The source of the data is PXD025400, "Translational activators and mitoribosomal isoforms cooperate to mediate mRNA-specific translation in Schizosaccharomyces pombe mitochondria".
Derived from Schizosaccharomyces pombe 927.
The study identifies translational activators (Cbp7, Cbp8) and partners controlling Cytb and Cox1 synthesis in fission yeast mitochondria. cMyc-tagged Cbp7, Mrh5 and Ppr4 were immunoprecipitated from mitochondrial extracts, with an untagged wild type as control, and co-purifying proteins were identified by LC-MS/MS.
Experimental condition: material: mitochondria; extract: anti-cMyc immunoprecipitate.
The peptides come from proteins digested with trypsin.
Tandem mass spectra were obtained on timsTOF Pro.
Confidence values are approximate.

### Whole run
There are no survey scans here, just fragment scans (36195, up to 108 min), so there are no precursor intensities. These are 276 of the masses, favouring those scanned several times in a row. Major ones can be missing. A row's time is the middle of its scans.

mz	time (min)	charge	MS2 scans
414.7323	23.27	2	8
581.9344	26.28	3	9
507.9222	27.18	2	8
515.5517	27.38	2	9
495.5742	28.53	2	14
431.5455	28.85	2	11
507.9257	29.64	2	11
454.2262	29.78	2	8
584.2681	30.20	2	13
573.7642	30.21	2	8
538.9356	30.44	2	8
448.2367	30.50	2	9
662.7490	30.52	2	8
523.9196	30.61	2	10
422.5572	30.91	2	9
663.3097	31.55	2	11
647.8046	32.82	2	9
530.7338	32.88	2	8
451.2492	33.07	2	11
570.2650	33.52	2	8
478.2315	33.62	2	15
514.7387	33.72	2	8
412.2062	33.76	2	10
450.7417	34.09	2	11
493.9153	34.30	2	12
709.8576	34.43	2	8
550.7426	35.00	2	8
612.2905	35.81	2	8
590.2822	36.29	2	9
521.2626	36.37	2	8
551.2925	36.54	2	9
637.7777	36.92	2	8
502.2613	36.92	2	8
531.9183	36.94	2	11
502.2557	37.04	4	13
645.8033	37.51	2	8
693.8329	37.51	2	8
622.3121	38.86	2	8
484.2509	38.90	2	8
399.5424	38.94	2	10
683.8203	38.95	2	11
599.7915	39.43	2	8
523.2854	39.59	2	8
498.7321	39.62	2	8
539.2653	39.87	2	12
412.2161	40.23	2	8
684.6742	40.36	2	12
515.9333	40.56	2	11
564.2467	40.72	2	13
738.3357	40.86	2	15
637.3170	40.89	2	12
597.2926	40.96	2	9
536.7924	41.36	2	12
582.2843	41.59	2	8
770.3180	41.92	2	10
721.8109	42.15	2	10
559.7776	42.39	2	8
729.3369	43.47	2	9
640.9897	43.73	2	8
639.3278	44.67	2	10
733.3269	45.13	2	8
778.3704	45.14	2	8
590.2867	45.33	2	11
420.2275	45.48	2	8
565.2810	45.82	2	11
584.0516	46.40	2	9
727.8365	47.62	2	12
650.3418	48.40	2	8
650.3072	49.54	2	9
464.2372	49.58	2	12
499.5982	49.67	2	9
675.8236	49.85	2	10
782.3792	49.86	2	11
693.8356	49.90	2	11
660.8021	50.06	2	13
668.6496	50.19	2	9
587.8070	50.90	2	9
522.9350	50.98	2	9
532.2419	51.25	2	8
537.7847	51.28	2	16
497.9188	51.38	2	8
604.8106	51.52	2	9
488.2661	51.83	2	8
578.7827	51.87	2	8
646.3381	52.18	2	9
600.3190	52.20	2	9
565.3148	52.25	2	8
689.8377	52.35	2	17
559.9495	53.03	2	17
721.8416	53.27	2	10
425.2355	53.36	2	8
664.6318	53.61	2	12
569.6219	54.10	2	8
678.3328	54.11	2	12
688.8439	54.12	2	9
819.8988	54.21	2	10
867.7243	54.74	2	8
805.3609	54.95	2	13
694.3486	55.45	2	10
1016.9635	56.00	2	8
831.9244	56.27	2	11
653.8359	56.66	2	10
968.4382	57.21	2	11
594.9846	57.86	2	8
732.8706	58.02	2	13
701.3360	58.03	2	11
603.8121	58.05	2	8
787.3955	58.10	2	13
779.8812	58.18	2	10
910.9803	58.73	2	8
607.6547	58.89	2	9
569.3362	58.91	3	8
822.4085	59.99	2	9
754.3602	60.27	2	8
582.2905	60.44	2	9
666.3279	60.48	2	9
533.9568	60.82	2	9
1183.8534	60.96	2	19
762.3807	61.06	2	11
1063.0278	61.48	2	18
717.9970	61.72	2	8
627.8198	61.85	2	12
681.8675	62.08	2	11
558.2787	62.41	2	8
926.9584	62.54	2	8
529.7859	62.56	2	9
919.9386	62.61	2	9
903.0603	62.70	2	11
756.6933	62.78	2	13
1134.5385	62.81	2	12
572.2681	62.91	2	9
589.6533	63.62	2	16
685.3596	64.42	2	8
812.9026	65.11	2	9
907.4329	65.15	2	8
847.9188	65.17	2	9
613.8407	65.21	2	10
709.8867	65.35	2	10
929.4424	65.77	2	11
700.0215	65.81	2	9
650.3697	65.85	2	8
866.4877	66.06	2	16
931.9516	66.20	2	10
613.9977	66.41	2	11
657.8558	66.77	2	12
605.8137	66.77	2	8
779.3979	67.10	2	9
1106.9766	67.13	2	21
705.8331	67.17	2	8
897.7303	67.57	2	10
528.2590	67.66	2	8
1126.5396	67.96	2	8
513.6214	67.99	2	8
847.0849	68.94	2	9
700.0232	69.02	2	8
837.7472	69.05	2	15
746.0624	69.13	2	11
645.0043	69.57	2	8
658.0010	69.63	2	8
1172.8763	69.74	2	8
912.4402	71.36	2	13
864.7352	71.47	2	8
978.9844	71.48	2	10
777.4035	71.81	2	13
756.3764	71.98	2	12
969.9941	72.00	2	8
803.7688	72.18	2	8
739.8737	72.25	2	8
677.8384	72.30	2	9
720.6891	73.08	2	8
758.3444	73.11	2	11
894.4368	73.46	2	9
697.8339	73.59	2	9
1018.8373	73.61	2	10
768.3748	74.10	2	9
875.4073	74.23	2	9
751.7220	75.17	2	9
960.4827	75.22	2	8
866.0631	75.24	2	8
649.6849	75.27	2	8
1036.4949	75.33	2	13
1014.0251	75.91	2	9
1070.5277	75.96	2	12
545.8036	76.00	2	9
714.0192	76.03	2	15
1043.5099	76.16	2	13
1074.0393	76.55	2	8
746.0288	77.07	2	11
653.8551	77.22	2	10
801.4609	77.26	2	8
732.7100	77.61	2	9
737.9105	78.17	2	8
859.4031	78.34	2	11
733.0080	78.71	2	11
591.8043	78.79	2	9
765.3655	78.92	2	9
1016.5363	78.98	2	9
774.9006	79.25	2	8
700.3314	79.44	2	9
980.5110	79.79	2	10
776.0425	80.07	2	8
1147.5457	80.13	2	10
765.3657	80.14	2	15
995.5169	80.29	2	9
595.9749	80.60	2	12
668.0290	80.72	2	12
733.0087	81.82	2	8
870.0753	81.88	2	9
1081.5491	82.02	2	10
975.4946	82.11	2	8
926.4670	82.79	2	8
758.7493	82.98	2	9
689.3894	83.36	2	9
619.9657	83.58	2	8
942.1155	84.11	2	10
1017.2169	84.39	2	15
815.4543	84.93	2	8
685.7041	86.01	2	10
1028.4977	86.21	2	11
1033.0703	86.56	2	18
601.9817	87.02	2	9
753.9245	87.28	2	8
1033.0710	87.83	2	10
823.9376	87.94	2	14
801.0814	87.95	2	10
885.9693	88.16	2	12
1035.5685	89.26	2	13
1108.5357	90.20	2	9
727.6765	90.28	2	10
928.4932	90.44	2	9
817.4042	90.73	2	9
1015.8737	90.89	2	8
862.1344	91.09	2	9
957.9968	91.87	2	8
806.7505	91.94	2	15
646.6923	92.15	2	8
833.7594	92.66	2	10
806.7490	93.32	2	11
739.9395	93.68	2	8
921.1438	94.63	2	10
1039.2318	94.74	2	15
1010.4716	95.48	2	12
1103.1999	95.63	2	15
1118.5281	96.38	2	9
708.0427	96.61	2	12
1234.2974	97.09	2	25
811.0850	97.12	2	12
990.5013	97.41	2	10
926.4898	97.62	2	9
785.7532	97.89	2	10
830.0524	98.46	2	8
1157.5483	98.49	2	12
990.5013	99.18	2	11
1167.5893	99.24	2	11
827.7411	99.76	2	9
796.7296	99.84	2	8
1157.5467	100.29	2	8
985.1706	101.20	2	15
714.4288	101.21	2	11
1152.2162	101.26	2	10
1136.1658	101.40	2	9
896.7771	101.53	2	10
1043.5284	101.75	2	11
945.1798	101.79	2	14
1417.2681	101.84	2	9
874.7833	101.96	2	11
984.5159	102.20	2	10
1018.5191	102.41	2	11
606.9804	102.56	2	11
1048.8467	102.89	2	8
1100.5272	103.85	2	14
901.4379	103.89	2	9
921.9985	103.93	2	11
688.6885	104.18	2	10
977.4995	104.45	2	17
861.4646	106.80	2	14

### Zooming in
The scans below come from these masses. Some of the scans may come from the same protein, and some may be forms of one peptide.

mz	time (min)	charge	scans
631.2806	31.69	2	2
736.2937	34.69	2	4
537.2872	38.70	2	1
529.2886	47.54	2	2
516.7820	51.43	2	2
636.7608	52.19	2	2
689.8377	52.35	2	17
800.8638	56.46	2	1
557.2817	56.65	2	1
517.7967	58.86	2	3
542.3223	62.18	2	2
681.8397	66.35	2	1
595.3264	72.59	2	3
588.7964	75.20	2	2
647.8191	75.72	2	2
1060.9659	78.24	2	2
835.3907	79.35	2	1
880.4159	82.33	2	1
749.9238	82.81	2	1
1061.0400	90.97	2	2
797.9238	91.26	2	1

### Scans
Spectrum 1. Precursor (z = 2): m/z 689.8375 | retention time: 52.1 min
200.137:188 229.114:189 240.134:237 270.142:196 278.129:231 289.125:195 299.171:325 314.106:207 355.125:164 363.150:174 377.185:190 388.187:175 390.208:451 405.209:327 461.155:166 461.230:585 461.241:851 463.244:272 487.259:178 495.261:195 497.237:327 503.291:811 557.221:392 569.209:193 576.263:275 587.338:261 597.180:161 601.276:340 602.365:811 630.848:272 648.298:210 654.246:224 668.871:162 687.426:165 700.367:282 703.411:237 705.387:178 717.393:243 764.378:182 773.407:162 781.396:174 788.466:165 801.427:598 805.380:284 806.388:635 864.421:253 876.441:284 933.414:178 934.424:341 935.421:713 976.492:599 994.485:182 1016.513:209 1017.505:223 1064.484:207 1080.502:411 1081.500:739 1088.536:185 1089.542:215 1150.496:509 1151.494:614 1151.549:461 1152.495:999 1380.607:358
Top hit: NLASEM(ox)DVINTR
Confidence: 0.99
Could also be: -
From: Protein hob1 (hob1, O74352)
Fragment annotation: 200.14 (a2), 299.17 (b3), 390.21 (y3), 497.24 (y8^2), 503.29 (y4), 576.26 (y10^2), 602.37 (y5), 700.37 (y6-NH3), 717.39 (y6), 864.42 (y7), 1080.50 (y9), 1151.55 (y10)

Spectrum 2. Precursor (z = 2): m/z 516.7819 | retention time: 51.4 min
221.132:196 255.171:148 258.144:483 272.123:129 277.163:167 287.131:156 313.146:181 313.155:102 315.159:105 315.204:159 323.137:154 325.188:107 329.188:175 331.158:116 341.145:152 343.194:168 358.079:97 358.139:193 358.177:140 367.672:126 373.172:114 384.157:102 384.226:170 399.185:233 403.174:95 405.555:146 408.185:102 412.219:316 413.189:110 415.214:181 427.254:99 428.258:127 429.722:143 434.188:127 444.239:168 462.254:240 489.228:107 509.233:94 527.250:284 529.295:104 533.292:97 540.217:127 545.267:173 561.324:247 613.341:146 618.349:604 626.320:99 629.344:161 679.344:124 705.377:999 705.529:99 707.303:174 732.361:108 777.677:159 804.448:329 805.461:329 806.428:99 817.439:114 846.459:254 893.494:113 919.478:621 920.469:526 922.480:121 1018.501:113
Top hit: IDVSGVSVEK
Confidence: 0.99
Could also be: -
From: Large ribosomal subunit protein eL6 (rpl6, P79071)
Fragment annotation: 258.14 (y2-H2O), 415.21 (b4), 444.24 (y4-H2O), 462.25 (y4), 561.32 (y5), 618.35 (y6), 705.38 (y7), 804.45 (y8), 919.48 (y9)

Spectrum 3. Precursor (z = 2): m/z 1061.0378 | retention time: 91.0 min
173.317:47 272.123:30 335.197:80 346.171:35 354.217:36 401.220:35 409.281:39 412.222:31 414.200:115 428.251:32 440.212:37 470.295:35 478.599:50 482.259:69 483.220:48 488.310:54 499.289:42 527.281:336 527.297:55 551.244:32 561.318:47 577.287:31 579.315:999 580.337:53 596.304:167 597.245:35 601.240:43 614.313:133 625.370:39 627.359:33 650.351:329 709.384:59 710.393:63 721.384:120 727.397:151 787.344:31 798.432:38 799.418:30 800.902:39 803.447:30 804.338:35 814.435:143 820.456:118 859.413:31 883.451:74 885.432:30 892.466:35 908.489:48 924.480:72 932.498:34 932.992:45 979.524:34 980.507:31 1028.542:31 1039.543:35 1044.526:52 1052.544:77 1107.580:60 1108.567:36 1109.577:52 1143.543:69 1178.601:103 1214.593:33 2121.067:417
Top hit: AADVGISLSEAEASVAAPFTSK
Confidence: 0.99
Could also be: -
From: Probable cation-transporting ATPase C1672.11c (SPCC1672.11c, O74431)
Fragment annotation: 272.12 (DVG internal), 335.20 (y3), 414.20 (b5), 482.26 (y4), 499.29 (a6), 527.28 (b6), 579.32 (y5), 596.30 (b7-H2O), 614.31 (b7), 650.35 (y6), 709.38 (b8-H2O), 721.38 (y7), 727.40 (b8), 814.44 (b9), 820.46 (y8), 932.50 (y19^2), 932.99 (y19^2+i), 1052.54 (prec-NH3^2), 1107.58 (y11), 1143.54 (b12), 1178.60 (y12), 1214.59 (b13), 2121.07 (prec)

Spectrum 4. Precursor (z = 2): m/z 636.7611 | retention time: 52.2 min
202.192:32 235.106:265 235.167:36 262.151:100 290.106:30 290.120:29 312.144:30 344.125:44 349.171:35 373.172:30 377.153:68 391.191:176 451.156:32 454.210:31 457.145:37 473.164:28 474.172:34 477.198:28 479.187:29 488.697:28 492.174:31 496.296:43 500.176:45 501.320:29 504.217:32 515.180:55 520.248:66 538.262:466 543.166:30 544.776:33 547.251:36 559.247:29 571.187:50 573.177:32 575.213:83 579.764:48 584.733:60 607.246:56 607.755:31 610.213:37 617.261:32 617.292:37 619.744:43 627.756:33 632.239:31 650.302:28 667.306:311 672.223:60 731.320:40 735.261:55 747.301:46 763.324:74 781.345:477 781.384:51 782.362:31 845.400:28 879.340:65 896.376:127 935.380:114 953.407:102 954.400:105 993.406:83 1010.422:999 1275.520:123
Top hit: DFGGDNEFESR
Confidence: 0.99
Could also be: -
From: Inclusion body clearance protein IML2 (SPBC83.16c, O94699)
Fragment annotation: 235.11 (a2), 262.15 (y2), 377.15 (b4), 391.19 (y3), 477.20 (y8^2), 492.17 (b5), 520.25 (y4-H2O), 538.26 (y4), 627.76 (prec-H2O^2), 667.31 (y5), 735.26 (b7), 763.32 (y6-H2O), 781.35 (y6), 879.34 (y7-NH3), 896.38 (y7), 935.38 (y8-H2O), 953.41 (y8), 993.41 (y9-NH3), 1010.42 (y9)

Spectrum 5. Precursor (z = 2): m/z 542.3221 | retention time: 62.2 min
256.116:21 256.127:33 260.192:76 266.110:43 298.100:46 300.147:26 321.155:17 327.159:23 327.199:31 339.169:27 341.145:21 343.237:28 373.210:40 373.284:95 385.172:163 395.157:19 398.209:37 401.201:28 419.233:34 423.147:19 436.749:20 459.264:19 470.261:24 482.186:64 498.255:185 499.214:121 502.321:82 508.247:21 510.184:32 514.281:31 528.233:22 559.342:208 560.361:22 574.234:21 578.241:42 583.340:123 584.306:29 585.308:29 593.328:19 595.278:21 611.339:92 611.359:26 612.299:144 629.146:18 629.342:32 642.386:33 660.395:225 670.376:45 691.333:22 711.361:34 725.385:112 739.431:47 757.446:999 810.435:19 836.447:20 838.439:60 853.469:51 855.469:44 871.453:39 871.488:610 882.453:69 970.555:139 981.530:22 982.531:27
Top hit: IVNPTGELLK
Confidence: 0.99
Could also be: -
From: Protein hob1 (hob1, O74352)
Fragment annotation: 256.13 (PTG internal), 260.19 (y2), 327.20 (b3), 373.28 (y3), 385.17 (PTGE internal), 401.20 (TGEL internal), 498.26 (PTGEL internal), 502.32 (y4), 559.34 (y5), 611.34 (PTGELL internal), 642.39 (y6-H2O), 660.40 (y6), 711.36 (b7), 739.43 (y7-H2O), 757.45 (y7), 853.47 (y8-H2O), 871.49 (y8), 970.56 (y9)

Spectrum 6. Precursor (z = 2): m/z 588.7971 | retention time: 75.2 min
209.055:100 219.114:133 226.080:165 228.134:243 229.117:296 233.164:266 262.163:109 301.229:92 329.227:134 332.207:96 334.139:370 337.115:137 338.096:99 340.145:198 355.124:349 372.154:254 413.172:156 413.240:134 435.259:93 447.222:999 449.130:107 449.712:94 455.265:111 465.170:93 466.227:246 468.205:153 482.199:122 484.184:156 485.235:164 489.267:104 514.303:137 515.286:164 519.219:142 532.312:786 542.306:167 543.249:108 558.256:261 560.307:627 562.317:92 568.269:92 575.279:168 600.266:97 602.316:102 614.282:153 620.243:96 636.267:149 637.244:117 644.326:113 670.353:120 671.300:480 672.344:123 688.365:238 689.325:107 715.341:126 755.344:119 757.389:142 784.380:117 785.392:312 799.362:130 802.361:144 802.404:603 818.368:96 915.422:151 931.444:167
Top hit: LFADLQNEQV
Confidence: 0.99
Could also be: -
From: Probable cation-transporting ATPase C1672.11c (SPCC1672.11c, O74431)
Fragment annotation: 228.13 (y2-H2O), 229.12 (y2-NH3), 233.16 (a2), 334.14 (FAD internal), 447.22 (b4), 485.24 (LQNE internal), 532.31 (a5), 560.31 (b5), 600.27 (y5-NH3), 670.35 (b6-H2O), 688.37 (b6), 785.39 (b7-NH3), 802.40 (b7), 931.44 (b8)

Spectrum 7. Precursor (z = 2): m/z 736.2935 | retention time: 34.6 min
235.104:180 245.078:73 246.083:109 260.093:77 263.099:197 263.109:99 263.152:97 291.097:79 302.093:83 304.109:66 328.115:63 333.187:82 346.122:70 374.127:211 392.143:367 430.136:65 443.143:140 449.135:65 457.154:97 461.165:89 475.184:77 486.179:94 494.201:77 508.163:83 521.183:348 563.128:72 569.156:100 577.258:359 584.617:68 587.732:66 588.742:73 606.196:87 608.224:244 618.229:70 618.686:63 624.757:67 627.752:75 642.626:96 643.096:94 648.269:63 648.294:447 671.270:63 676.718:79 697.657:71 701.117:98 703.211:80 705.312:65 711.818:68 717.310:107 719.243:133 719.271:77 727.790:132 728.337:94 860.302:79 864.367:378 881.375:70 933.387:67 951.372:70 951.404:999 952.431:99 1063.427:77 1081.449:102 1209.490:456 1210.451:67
Top hit: FDEESESADEASR
Confidence: 0.99
Could also be: -
From: Probable cation-transporting ATPase C1672.11c (SPCC1672.11c, O74431)
Fragment annotation: 235.10 (a2), 245.08 (DE internal), 263.10 (b2), 328.12 (EES-H2O internal), 333.19 (y3), 346.12 (EES internal), 392.14 (b3), 521.18 (b4), 577.26 (y5), 608.22 (b5), 648.29 (y6), 717.31 (y7-H2O), 719.24 (b6-H2O), 727.79 (prec-NH3^2), 864.37 (y8), 933.39 (y9-H2O), 951.40 (y9), 1063.43 (y10-NH3), 1209.49 (y11), 1210.45 (b11)

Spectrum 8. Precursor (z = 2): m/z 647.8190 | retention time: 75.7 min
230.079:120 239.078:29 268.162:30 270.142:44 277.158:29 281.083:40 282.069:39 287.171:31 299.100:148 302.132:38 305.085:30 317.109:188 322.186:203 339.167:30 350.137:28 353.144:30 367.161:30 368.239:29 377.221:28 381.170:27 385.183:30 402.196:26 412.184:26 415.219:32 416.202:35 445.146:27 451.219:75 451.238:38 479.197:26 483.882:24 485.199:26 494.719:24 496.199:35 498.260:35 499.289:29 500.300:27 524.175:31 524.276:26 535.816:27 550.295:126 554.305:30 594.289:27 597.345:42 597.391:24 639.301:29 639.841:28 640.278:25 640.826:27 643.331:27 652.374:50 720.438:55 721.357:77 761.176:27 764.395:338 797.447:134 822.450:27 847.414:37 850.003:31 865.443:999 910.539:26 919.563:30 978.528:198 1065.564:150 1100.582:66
Top hit: DNSITDVVEFR
Confidence: 0.99
Could also be: -
From: Uncharacterized leucine-rich repeat-containing protein C926.06c (SPAC926.06c, Q9UUG2)
Fragment annotation: 230.08 (b2), 299.10 (b3-H2O), 317.11 (b3), 322.19 (y2), 412.18 (b4-H2O), 415.22 (TDVV internal), 451.24 (y3), 524.28 (y9-H2O^2), 550.30 (y4), 639.30 (prec-NH3^2), 764.40 (y6), 865.44 (y7), 978.53 (y8), 1065.56 (y9)

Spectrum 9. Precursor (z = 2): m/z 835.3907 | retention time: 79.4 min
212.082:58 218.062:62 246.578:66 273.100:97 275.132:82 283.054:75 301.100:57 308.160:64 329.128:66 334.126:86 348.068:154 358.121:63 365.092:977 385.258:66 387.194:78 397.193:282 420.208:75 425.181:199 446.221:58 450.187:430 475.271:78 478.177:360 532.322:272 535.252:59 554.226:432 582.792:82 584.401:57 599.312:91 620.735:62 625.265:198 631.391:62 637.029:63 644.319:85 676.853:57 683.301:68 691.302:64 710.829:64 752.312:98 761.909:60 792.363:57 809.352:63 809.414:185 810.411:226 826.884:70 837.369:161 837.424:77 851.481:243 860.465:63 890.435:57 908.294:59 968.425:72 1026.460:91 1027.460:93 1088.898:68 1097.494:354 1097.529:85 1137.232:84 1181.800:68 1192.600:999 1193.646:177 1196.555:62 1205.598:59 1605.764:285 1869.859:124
Top hit: C(cam)GM(ox)LPEDGYVFLPR
Confidence: 0.99
Could also be: -
From: Probable cation-transporting ATPase C1672.11c (SPCC1672.11c, O74431)
Fragment annotation: 218.06 (b2), 365.09 (b3), 385.26 (y3), 478.18 (b4), 532.32 (y4), 631.39 (y5), 826.88 (prec-NH3^2), 851.48 (y7), 1192.60 (y10)

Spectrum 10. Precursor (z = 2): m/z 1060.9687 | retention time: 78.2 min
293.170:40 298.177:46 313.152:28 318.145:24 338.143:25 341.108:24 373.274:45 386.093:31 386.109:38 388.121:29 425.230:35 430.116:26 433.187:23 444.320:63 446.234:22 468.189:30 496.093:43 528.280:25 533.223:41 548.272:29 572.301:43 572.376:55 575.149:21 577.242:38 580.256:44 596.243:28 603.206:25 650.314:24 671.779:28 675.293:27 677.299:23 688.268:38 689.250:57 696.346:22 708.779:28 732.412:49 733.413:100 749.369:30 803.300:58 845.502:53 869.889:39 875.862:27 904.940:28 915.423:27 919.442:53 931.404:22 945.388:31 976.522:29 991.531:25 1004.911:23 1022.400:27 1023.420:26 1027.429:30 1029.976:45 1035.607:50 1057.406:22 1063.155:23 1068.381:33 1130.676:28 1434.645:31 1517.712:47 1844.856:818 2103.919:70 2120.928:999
Top hit: M(ox)EPWQDQDDDIC(cam)QALIK
Confidence: 0.99
Could also be: -
From: Inclusion body clearance protein IML2 (SPBC83.16c, O94699)
Fragment annotation: 373.27 (y3), 444.32 (y4), 572.38 (y5), 688.27 (b5), 732.41 (y6), 803.30 (b6), 845.50 (y7), 1844.86 (y15), 2120.93 (prec)

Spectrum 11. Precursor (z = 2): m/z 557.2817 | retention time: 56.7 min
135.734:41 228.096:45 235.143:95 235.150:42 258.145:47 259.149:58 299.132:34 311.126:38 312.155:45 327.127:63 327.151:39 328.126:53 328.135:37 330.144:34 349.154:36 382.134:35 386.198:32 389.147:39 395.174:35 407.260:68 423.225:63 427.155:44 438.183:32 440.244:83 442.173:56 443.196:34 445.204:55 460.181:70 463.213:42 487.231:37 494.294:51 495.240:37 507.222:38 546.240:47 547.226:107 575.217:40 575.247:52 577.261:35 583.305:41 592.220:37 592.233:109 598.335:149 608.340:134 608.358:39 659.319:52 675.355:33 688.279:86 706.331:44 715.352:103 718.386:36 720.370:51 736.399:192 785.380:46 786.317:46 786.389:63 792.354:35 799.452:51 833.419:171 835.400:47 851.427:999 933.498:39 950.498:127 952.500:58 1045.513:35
Top hit: YVDGANSFLK
Confidence: 0.99
Could also be: -
From: Inclusion body clearance protein IML2 (SPBC83.16c, O94699)
Fragment annotation: 235.14 (a2), 330.14 (GANS internal), 407.26 (y3), 494.29 (y4), 608.34 (y5), 718.39 (y7-H2O), 736.40 (y7), 833.42 (y8-H2O), 851.43 (y8), 950.50 (y9)

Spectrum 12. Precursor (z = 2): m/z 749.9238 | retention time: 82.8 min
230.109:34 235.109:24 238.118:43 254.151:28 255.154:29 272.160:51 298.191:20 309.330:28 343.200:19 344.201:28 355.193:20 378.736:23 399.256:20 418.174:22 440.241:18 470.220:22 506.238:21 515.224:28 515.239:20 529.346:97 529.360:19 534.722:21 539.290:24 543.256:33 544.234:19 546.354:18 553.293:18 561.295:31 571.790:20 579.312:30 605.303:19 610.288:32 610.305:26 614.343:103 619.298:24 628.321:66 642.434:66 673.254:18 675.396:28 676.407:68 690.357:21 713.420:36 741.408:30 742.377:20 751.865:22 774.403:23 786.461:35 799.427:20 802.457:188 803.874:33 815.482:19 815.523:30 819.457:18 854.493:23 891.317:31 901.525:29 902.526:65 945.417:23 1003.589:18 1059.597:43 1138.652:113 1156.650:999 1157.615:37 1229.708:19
Top hit: ASLAPGTVC(cam)ILLAGR
Confidence: 0.99
Could also be: -
From: Large ribosomal subunit protein eL6 (rpl6, P79071)
Fragment annotation: 254.15 (b3-H2O), 272.16 (b3), 343.20 (b4), 418.17 (GTVC(cam) internal), 529.35 (y5), 614.34 (y12^2), 642.43 (y6), 741.41 (prec-NH3^2), 802.46 (y7), 901.53 (y8), 1059.60 (y10), 1138.65 (y11-H2O), 1156.65 (y11)

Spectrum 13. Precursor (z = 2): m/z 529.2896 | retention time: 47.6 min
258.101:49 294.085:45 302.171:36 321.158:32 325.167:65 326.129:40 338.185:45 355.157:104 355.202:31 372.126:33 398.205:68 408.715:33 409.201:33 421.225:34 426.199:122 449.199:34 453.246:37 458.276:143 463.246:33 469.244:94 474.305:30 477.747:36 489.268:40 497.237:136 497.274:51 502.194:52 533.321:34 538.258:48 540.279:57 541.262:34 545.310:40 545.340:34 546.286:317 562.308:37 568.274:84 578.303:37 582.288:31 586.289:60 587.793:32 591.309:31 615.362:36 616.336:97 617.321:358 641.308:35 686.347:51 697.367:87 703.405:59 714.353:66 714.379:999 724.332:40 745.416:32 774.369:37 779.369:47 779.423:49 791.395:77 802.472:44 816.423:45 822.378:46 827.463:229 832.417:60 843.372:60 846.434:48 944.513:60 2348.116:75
Top hit: MVLPAGEAAAK
Confidence: 0.99
Could also be: -
From: Large ribosomal subunit protein eL6 (rpl6, P79071)
Fragment annotation: 426.20 (PAGEA internal), 489.27 (y5), 497.24 (PAGEAA internal), 546.29 (y6), 617.32 (y7), 714.38 (y8), 827.46 (y9)

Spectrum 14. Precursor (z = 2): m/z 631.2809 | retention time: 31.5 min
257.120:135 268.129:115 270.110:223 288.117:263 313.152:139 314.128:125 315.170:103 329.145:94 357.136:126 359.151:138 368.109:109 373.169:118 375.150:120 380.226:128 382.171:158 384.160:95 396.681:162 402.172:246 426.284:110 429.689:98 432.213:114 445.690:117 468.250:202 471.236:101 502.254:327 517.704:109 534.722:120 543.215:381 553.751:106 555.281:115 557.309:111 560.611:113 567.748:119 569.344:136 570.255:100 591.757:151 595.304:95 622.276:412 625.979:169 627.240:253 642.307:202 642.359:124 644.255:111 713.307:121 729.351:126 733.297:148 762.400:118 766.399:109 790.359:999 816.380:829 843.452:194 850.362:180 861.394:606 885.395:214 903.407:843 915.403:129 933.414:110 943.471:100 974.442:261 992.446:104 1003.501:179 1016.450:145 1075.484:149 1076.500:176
Top hit: DATASSSSSFSSK
Confidence: 0.99
Could also be: -
From: Protein hob1 (hob1, O74352)
Fragment annotation: 270.11 (b3-H2O), 288.12 (b3), 359.15 (b4), 468.25 (y4), 555.28 (y5), 622.28 (prec-H2O^2), 642.31 (y6), 729.35 (y7), 816.38 (y8), 885.40 (y9-H2O), 903.41 (y9), 974.44 (y10), 1075.48 (y11)

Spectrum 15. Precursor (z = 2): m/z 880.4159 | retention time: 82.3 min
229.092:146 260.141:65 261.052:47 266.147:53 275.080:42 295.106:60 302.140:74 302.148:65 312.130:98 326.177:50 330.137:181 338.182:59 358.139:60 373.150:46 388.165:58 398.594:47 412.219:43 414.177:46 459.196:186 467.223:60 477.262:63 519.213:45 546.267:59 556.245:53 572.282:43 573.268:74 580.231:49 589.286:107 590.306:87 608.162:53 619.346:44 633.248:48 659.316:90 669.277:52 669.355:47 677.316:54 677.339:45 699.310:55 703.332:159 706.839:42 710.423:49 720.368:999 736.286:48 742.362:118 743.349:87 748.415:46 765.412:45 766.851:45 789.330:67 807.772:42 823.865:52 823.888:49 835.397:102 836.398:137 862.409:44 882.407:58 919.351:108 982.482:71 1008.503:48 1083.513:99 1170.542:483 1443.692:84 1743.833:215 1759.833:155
Top hit: NNTFLSTFDPGVEYR
Confidence: 0.99
Could also be: -
From: Inclusion body clearance protein IML2 (SPBC83.16c, O94699)
Fragment annotation: 229.09 (b2), 302.15 (a3), 312.13 (b3-H2O), 330.14 (b3), 338.18 (y2), 459.20 (b4-H2O), 467.22 (y3), 572.28 (b5-H2O), 573.27 (b5-NH3), 659.32 (b6-H2O), 677.32 (b6), 703.33 (y6-NH3), 706.84 (y12-H2O^2), 720.37 (y6), 835.40 (y7), 1083.51 (y9), 1170.54 (y10), 1759.83 (prec)

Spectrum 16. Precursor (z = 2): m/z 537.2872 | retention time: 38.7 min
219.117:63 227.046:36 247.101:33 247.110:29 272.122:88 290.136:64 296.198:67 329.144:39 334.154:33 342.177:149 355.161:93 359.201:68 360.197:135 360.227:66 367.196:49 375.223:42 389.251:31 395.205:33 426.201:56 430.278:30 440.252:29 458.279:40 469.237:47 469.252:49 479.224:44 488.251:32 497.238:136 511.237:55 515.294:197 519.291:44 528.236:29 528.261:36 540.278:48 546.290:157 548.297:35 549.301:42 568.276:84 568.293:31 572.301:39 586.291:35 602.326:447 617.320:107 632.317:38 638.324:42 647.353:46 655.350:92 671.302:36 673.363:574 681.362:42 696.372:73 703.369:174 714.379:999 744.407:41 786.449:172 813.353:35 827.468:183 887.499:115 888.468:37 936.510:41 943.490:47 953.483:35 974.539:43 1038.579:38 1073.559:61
Compared with scan 13, the neutral mass is about 16.00 Da heavier. The peaks in common include that scan's y6, y7, y8 and y9.
Top hit: M(ox)VLPAGEAAAK
Confidence: 0.99
Could also be: -
From: Large ribosomal subunit protein eL6 (rpl6, P79071)
Fragment annotation: 219.12 (a2), 247.11 (b2), 296.20 (b3-CH4SO), 329.14 (AGEA internal), 355.16 (PAGE internal), 360.20 (b3), 360.23 (y4), 426.20 (PAGEA internal), 497.24 (PAGEAA internal), 546.29 (y6), 617.32 (y7), 696.37 (y8-H2O), 714.38 (y8), 827.47 (y9)

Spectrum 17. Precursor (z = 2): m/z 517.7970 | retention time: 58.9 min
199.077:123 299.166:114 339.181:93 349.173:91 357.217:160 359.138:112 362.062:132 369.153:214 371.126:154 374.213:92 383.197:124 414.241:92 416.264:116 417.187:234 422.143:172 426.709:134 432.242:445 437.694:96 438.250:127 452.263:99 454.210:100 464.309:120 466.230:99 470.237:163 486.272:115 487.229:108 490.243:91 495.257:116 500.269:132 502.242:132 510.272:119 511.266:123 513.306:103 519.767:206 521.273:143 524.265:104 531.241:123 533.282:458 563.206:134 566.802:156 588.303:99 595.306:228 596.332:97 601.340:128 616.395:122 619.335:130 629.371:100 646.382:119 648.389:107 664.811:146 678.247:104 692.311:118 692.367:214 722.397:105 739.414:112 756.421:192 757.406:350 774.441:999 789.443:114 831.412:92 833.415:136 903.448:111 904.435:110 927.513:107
Top hit: LFQLTPTSK
Confidence: 0.99
Could also be: -
From: Probable cation-transporting ATPase C1672.11c (SPCC1672.11c, O74431)
Fragment annotation: 414.24 (y4-H2O), 432.24 (y4), 533.28 (y5), 646.38 (y6), 756.42 (y7-H2O), 757.41 (y7-NH3), 774.44 (y7)

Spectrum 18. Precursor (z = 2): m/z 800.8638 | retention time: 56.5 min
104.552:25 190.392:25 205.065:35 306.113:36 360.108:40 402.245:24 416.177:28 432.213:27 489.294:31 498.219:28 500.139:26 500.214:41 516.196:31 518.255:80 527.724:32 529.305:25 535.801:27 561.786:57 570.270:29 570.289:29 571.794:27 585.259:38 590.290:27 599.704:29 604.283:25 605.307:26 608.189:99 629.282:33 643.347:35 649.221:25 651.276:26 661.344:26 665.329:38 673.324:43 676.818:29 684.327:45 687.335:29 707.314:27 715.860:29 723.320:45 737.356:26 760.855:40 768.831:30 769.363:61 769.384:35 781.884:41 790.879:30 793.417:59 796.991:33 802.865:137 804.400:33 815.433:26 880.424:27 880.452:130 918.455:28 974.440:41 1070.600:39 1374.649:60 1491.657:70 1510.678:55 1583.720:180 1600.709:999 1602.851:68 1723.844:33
Top hit: M(ox)TDDELSKFDVER
Confidence: 0.90
Could also be: -
From: Inclusion body clearance protein IML2 (SPBC83.16c, O94699)
Fragment annotation: 432.21 (y7-NH3^2), 518.26 (y4), 561.79 (y9^2), 608.19 (b5), 665.33 (y5), 676.82 (y11^2), 793.42 (y6), 880.45 (y7), 1600.71 (prec)

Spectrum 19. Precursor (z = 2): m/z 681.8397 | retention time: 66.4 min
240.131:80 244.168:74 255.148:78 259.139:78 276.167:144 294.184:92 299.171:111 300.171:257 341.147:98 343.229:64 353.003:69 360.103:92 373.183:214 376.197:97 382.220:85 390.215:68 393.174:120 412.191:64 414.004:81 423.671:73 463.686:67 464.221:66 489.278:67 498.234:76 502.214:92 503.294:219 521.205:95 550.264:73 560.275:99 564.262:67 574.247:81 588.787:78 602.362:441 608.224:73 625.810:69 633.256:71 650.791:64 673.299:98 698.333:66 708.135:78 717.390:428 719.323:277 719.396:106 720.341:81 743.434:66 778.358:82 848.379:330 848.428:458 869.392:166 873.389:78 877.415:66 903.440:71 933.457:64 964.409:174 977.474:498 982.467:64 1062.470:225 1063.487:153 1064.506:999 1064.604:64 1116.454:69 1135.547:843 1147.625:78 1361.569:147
Against scan 1, the neutral mass is about 16.00 Da lighter. Shared peaks include scan 1's b3, y4, y5 and y6. Moved by the same mass: scan 1's y7 to 848.43, y9 to 1064.51, y10 to 1135.55.
Top hit: NLASEMDVINTR
Confidence: 0.99
Could also be: -
From: Protein hob1 (hob1, O74352)
Fragment annotation: 259.14 (y2-NH3), 276.17 (y2), 299.17 (b3), 373.18 (y3-NH3), 503.29 (y4), 602.36 (y5), 717.39 (y6), 848.43 (y7), 977.47 (y8), 1064.51 (y9), 1135.55 (y10)

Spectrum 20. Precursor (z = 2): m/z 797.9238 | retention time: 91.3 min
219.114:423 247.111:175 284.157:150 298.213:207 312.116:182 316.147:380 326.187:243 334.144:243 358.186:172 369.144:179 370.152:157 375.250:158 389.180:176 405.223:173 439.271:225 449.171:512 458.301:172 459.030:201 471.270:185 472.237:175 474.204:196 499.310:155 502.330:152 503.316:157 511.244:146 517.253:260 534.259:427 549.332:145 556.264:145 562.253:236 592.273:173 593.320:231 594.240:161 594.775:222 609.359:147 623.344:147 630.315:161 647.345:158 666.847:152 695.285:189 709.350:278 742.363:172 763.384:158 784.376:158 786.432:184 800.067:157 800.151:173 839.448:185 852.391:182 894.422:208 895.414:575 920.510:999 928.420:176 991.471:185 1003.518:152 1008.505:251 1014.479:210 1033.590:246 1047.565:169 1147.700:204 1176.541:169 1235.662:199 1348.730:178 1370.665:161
Top hit: M(ox)VSDILPVDLTFTK
Confidence: 0.90
Could also be: -
From: Negative cofactor 2 complex subunit beta (ncb2, O14348)
Fragment annotation: 219.11 (a2), 247.11 (b2), 334.14 (b3), 449.17 (b4), 534.26 (a5), 562.25 (b5), 609.36 (y5), 920.51 (y8), 1033.59 (y9), 1348.73 (y12)

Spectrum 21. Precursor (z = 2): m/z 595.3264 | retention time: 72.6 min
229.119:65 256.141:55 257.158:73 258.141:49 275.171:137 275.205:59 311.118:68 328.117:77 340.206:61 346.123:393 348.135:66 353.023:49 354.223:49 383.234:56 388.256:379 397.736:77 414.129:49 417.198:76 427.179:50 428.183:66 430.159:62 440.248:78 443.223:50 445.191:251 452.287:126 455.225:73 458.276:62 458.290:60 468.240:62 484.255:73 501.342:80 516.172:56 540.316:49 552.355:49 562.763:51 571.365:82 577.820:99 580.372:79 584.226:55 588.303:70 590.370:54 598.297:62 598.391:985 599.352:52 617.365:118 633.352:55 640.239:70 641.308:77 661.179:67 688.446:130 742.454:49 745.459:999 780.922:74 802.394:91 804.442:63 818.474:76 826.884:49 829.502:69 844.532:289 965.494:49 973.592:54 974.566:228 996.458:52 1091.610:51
Top hit: TDEVFPILQK
Confidence: 0.99
Could also be: -
From: Inclusion body clearance protein IML2 (SPBC83.16c, O94699)
Fragment annotation: 229.12 (EV internal), 258.14 (y2-NH3), 275.17 (y2), 328.12 (b3-H2O), 346.12 (b3), 388.26 (y3), 417.20 (a4), 427.18 (b4-H2O), 445.19 (b4), 452.29 (PILQ internal), 501.34 (y4), 598.39 (y5), 745.46 (y6), 802.39 (b7), 844.53 (y7)

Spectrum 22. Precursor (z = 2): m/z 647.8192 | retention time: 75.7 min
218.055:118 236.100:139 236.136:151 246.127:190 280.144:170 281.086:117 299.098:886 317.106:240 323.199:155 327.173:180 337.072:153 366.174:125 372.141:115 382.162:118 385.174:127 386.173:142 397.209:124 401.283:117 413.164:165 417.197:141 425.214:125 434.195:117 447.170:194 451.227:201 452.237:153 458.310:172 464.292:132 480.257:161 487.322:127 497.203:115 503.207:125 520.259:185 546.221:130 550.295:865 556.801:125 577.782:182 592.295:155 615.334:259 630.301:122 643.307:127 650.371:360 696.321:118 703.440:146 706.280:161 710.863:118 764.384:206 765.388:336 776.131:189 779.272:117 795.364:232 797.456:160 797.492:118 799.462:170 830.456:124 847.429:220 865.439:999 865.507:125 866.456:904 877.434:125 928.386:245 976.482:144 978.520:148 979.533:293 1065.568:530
The same precursor as scan 8 and at about the same time. Shared peaks include scan 8's b3, y3, y4, y6, y7, y8 and y9.
Top hit: DNSITDVVEFR
Confidence: 0.99
Could also be: -
From: Uncharacterized leucine-rich repeat-containing protein C926.06c (SPAC926.06c, Q9UUG2)
Fragment annotation: 299.10 (b3-H2O), 317.11 (b3), 413.16 (b4-NH3), 417.20 (SITD internal), 434.20 (y3-NH3), 451.23 (y3), 550.30 (y4), 764.38 (y6), 847.43 (y7-H2O), 865.44 (y7), 978.52 (y8), 1065.57 (y9)

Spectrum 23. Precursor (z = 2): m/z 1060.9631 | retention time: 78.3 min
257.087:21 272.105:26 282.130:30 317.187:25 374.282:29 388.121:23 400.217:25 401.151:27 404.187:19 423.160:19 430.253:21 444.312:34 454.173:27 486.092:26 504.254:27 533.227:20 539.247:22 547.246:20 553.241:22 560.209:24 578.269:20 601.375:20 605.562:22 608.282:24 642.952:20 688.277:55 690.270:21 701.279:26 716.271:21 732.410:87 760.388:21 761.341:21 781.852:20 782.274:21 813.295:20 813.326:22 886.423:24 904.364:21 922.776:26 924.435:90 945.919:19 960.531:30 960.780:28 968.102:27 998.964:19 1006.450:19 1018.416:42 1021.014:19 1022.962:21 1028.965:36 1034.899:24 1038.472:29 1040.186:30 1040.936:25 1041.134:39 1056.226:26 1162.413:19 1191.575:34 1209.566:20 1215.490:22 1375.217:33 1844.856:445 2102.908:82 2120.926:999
The same precursor as scan 10 and at about the same time. Recurring here: scan 10's b5, y4, y6 and y15.
Top hit: M(ox)EPWQDQDDDIC(cam)QALIK
Confidence: 0.90
Could also be: -
From: Inclusion body clearance protein IML2 (SPBC83.16c, O94699)
Fragment annotation: 444.31 (y4), 560.21 (b4), 688.28 (b5), 732.41 (y6), 960.53 (y8), 1028.97 (prec-CH4SO^2), 1844.86 (y15), 2120.93 (prec)

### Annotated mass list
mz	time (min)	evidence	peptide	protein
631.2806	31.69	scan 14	DATASSSSSFSSK	hob1
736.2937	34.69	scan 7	FDEESESADEASR	SPCC1672.11c
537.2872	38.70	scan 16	M(ox)VLPAGEAAAK	rpl6
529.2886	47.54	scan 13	MVLPAGEAAAK	rpl6
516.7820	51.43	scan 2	IDVSGVSVEK	rpl6
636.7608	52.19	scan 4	DFGGDNEFESR	SPBC83.16c
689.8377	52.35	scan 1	NLASEM(ox)DVINTR	hob1
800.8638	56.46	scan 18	M(ox)TDDELSKFDVER	SPBC83.16c
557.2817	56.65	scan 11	YVDGANSFLK	SPBC83.16c
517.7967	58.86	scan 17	LFQLTPTSK	SPCC1672.11c
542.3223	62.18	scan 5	IVNPTGELLK	hob1
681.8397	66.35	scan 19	NLASEMDVINTR	hob1
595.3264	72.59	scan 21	TDEVFPILQK	SPBC83.16c
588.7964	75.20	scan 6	LFADLQNEQV	SPCC1672.11c
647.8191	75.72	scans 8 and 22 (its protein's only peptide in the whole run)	DNSITDVVEFR	SPAC926.06c (rests on one peptide)
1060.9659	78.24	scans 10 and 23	M(ox)EPWQDQDDDIC(cam)QALIK	SPBC83.16c
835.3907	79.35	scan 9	C(cam)GM(ox)LPEDGYVFLPR	SPCC1672.11c
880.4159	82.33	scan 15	NNTFLSTFDPGVEYR	SPBC83.16c
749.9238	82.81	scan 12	ASLAPGTVC(cam)ILLAGR	rpl6
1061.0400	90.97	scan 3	AADVGISLSEAEASVAAPFTSK	SPCC1672.11c
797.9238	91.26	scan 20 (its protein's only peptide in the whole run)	M(ox)VSDILPVDLTFTK	ncb2 (rests on one peptide)

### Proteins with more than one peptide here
- Scans 1, 5, 14 and 19: 3 peptides of Protein hob1 (hob1, O74352). These scans cover residues 116-137 and 293-305 of its 466 residues.
- Scans 2, 12, 13 and 16: 3 peptides of Large ribosomal subunit protein eL6 (rpl6, P79071). These scans cover residues 16-26, 50-64 and 109-118 of its 195 residues.
- Scans 3, 6, 7, 9 and 17: 5 peptides of Probable cation-transporting ATPase C1672.11c (SPCC1672.11c, O74431). These scans cover residues 890-916, 1025-1046, 1244-1252 and 1306-1315 of its 1315 residues.
- Scans 4, 10, 11, 15, 18, 21 and 23: 6 peptides of Inclusion body clearance protein IML2 (SPBC83.16c, O94699). These scans cover residues 87-101, 329-338, 438-467, 477-486 and 533-543 of its 563 residues.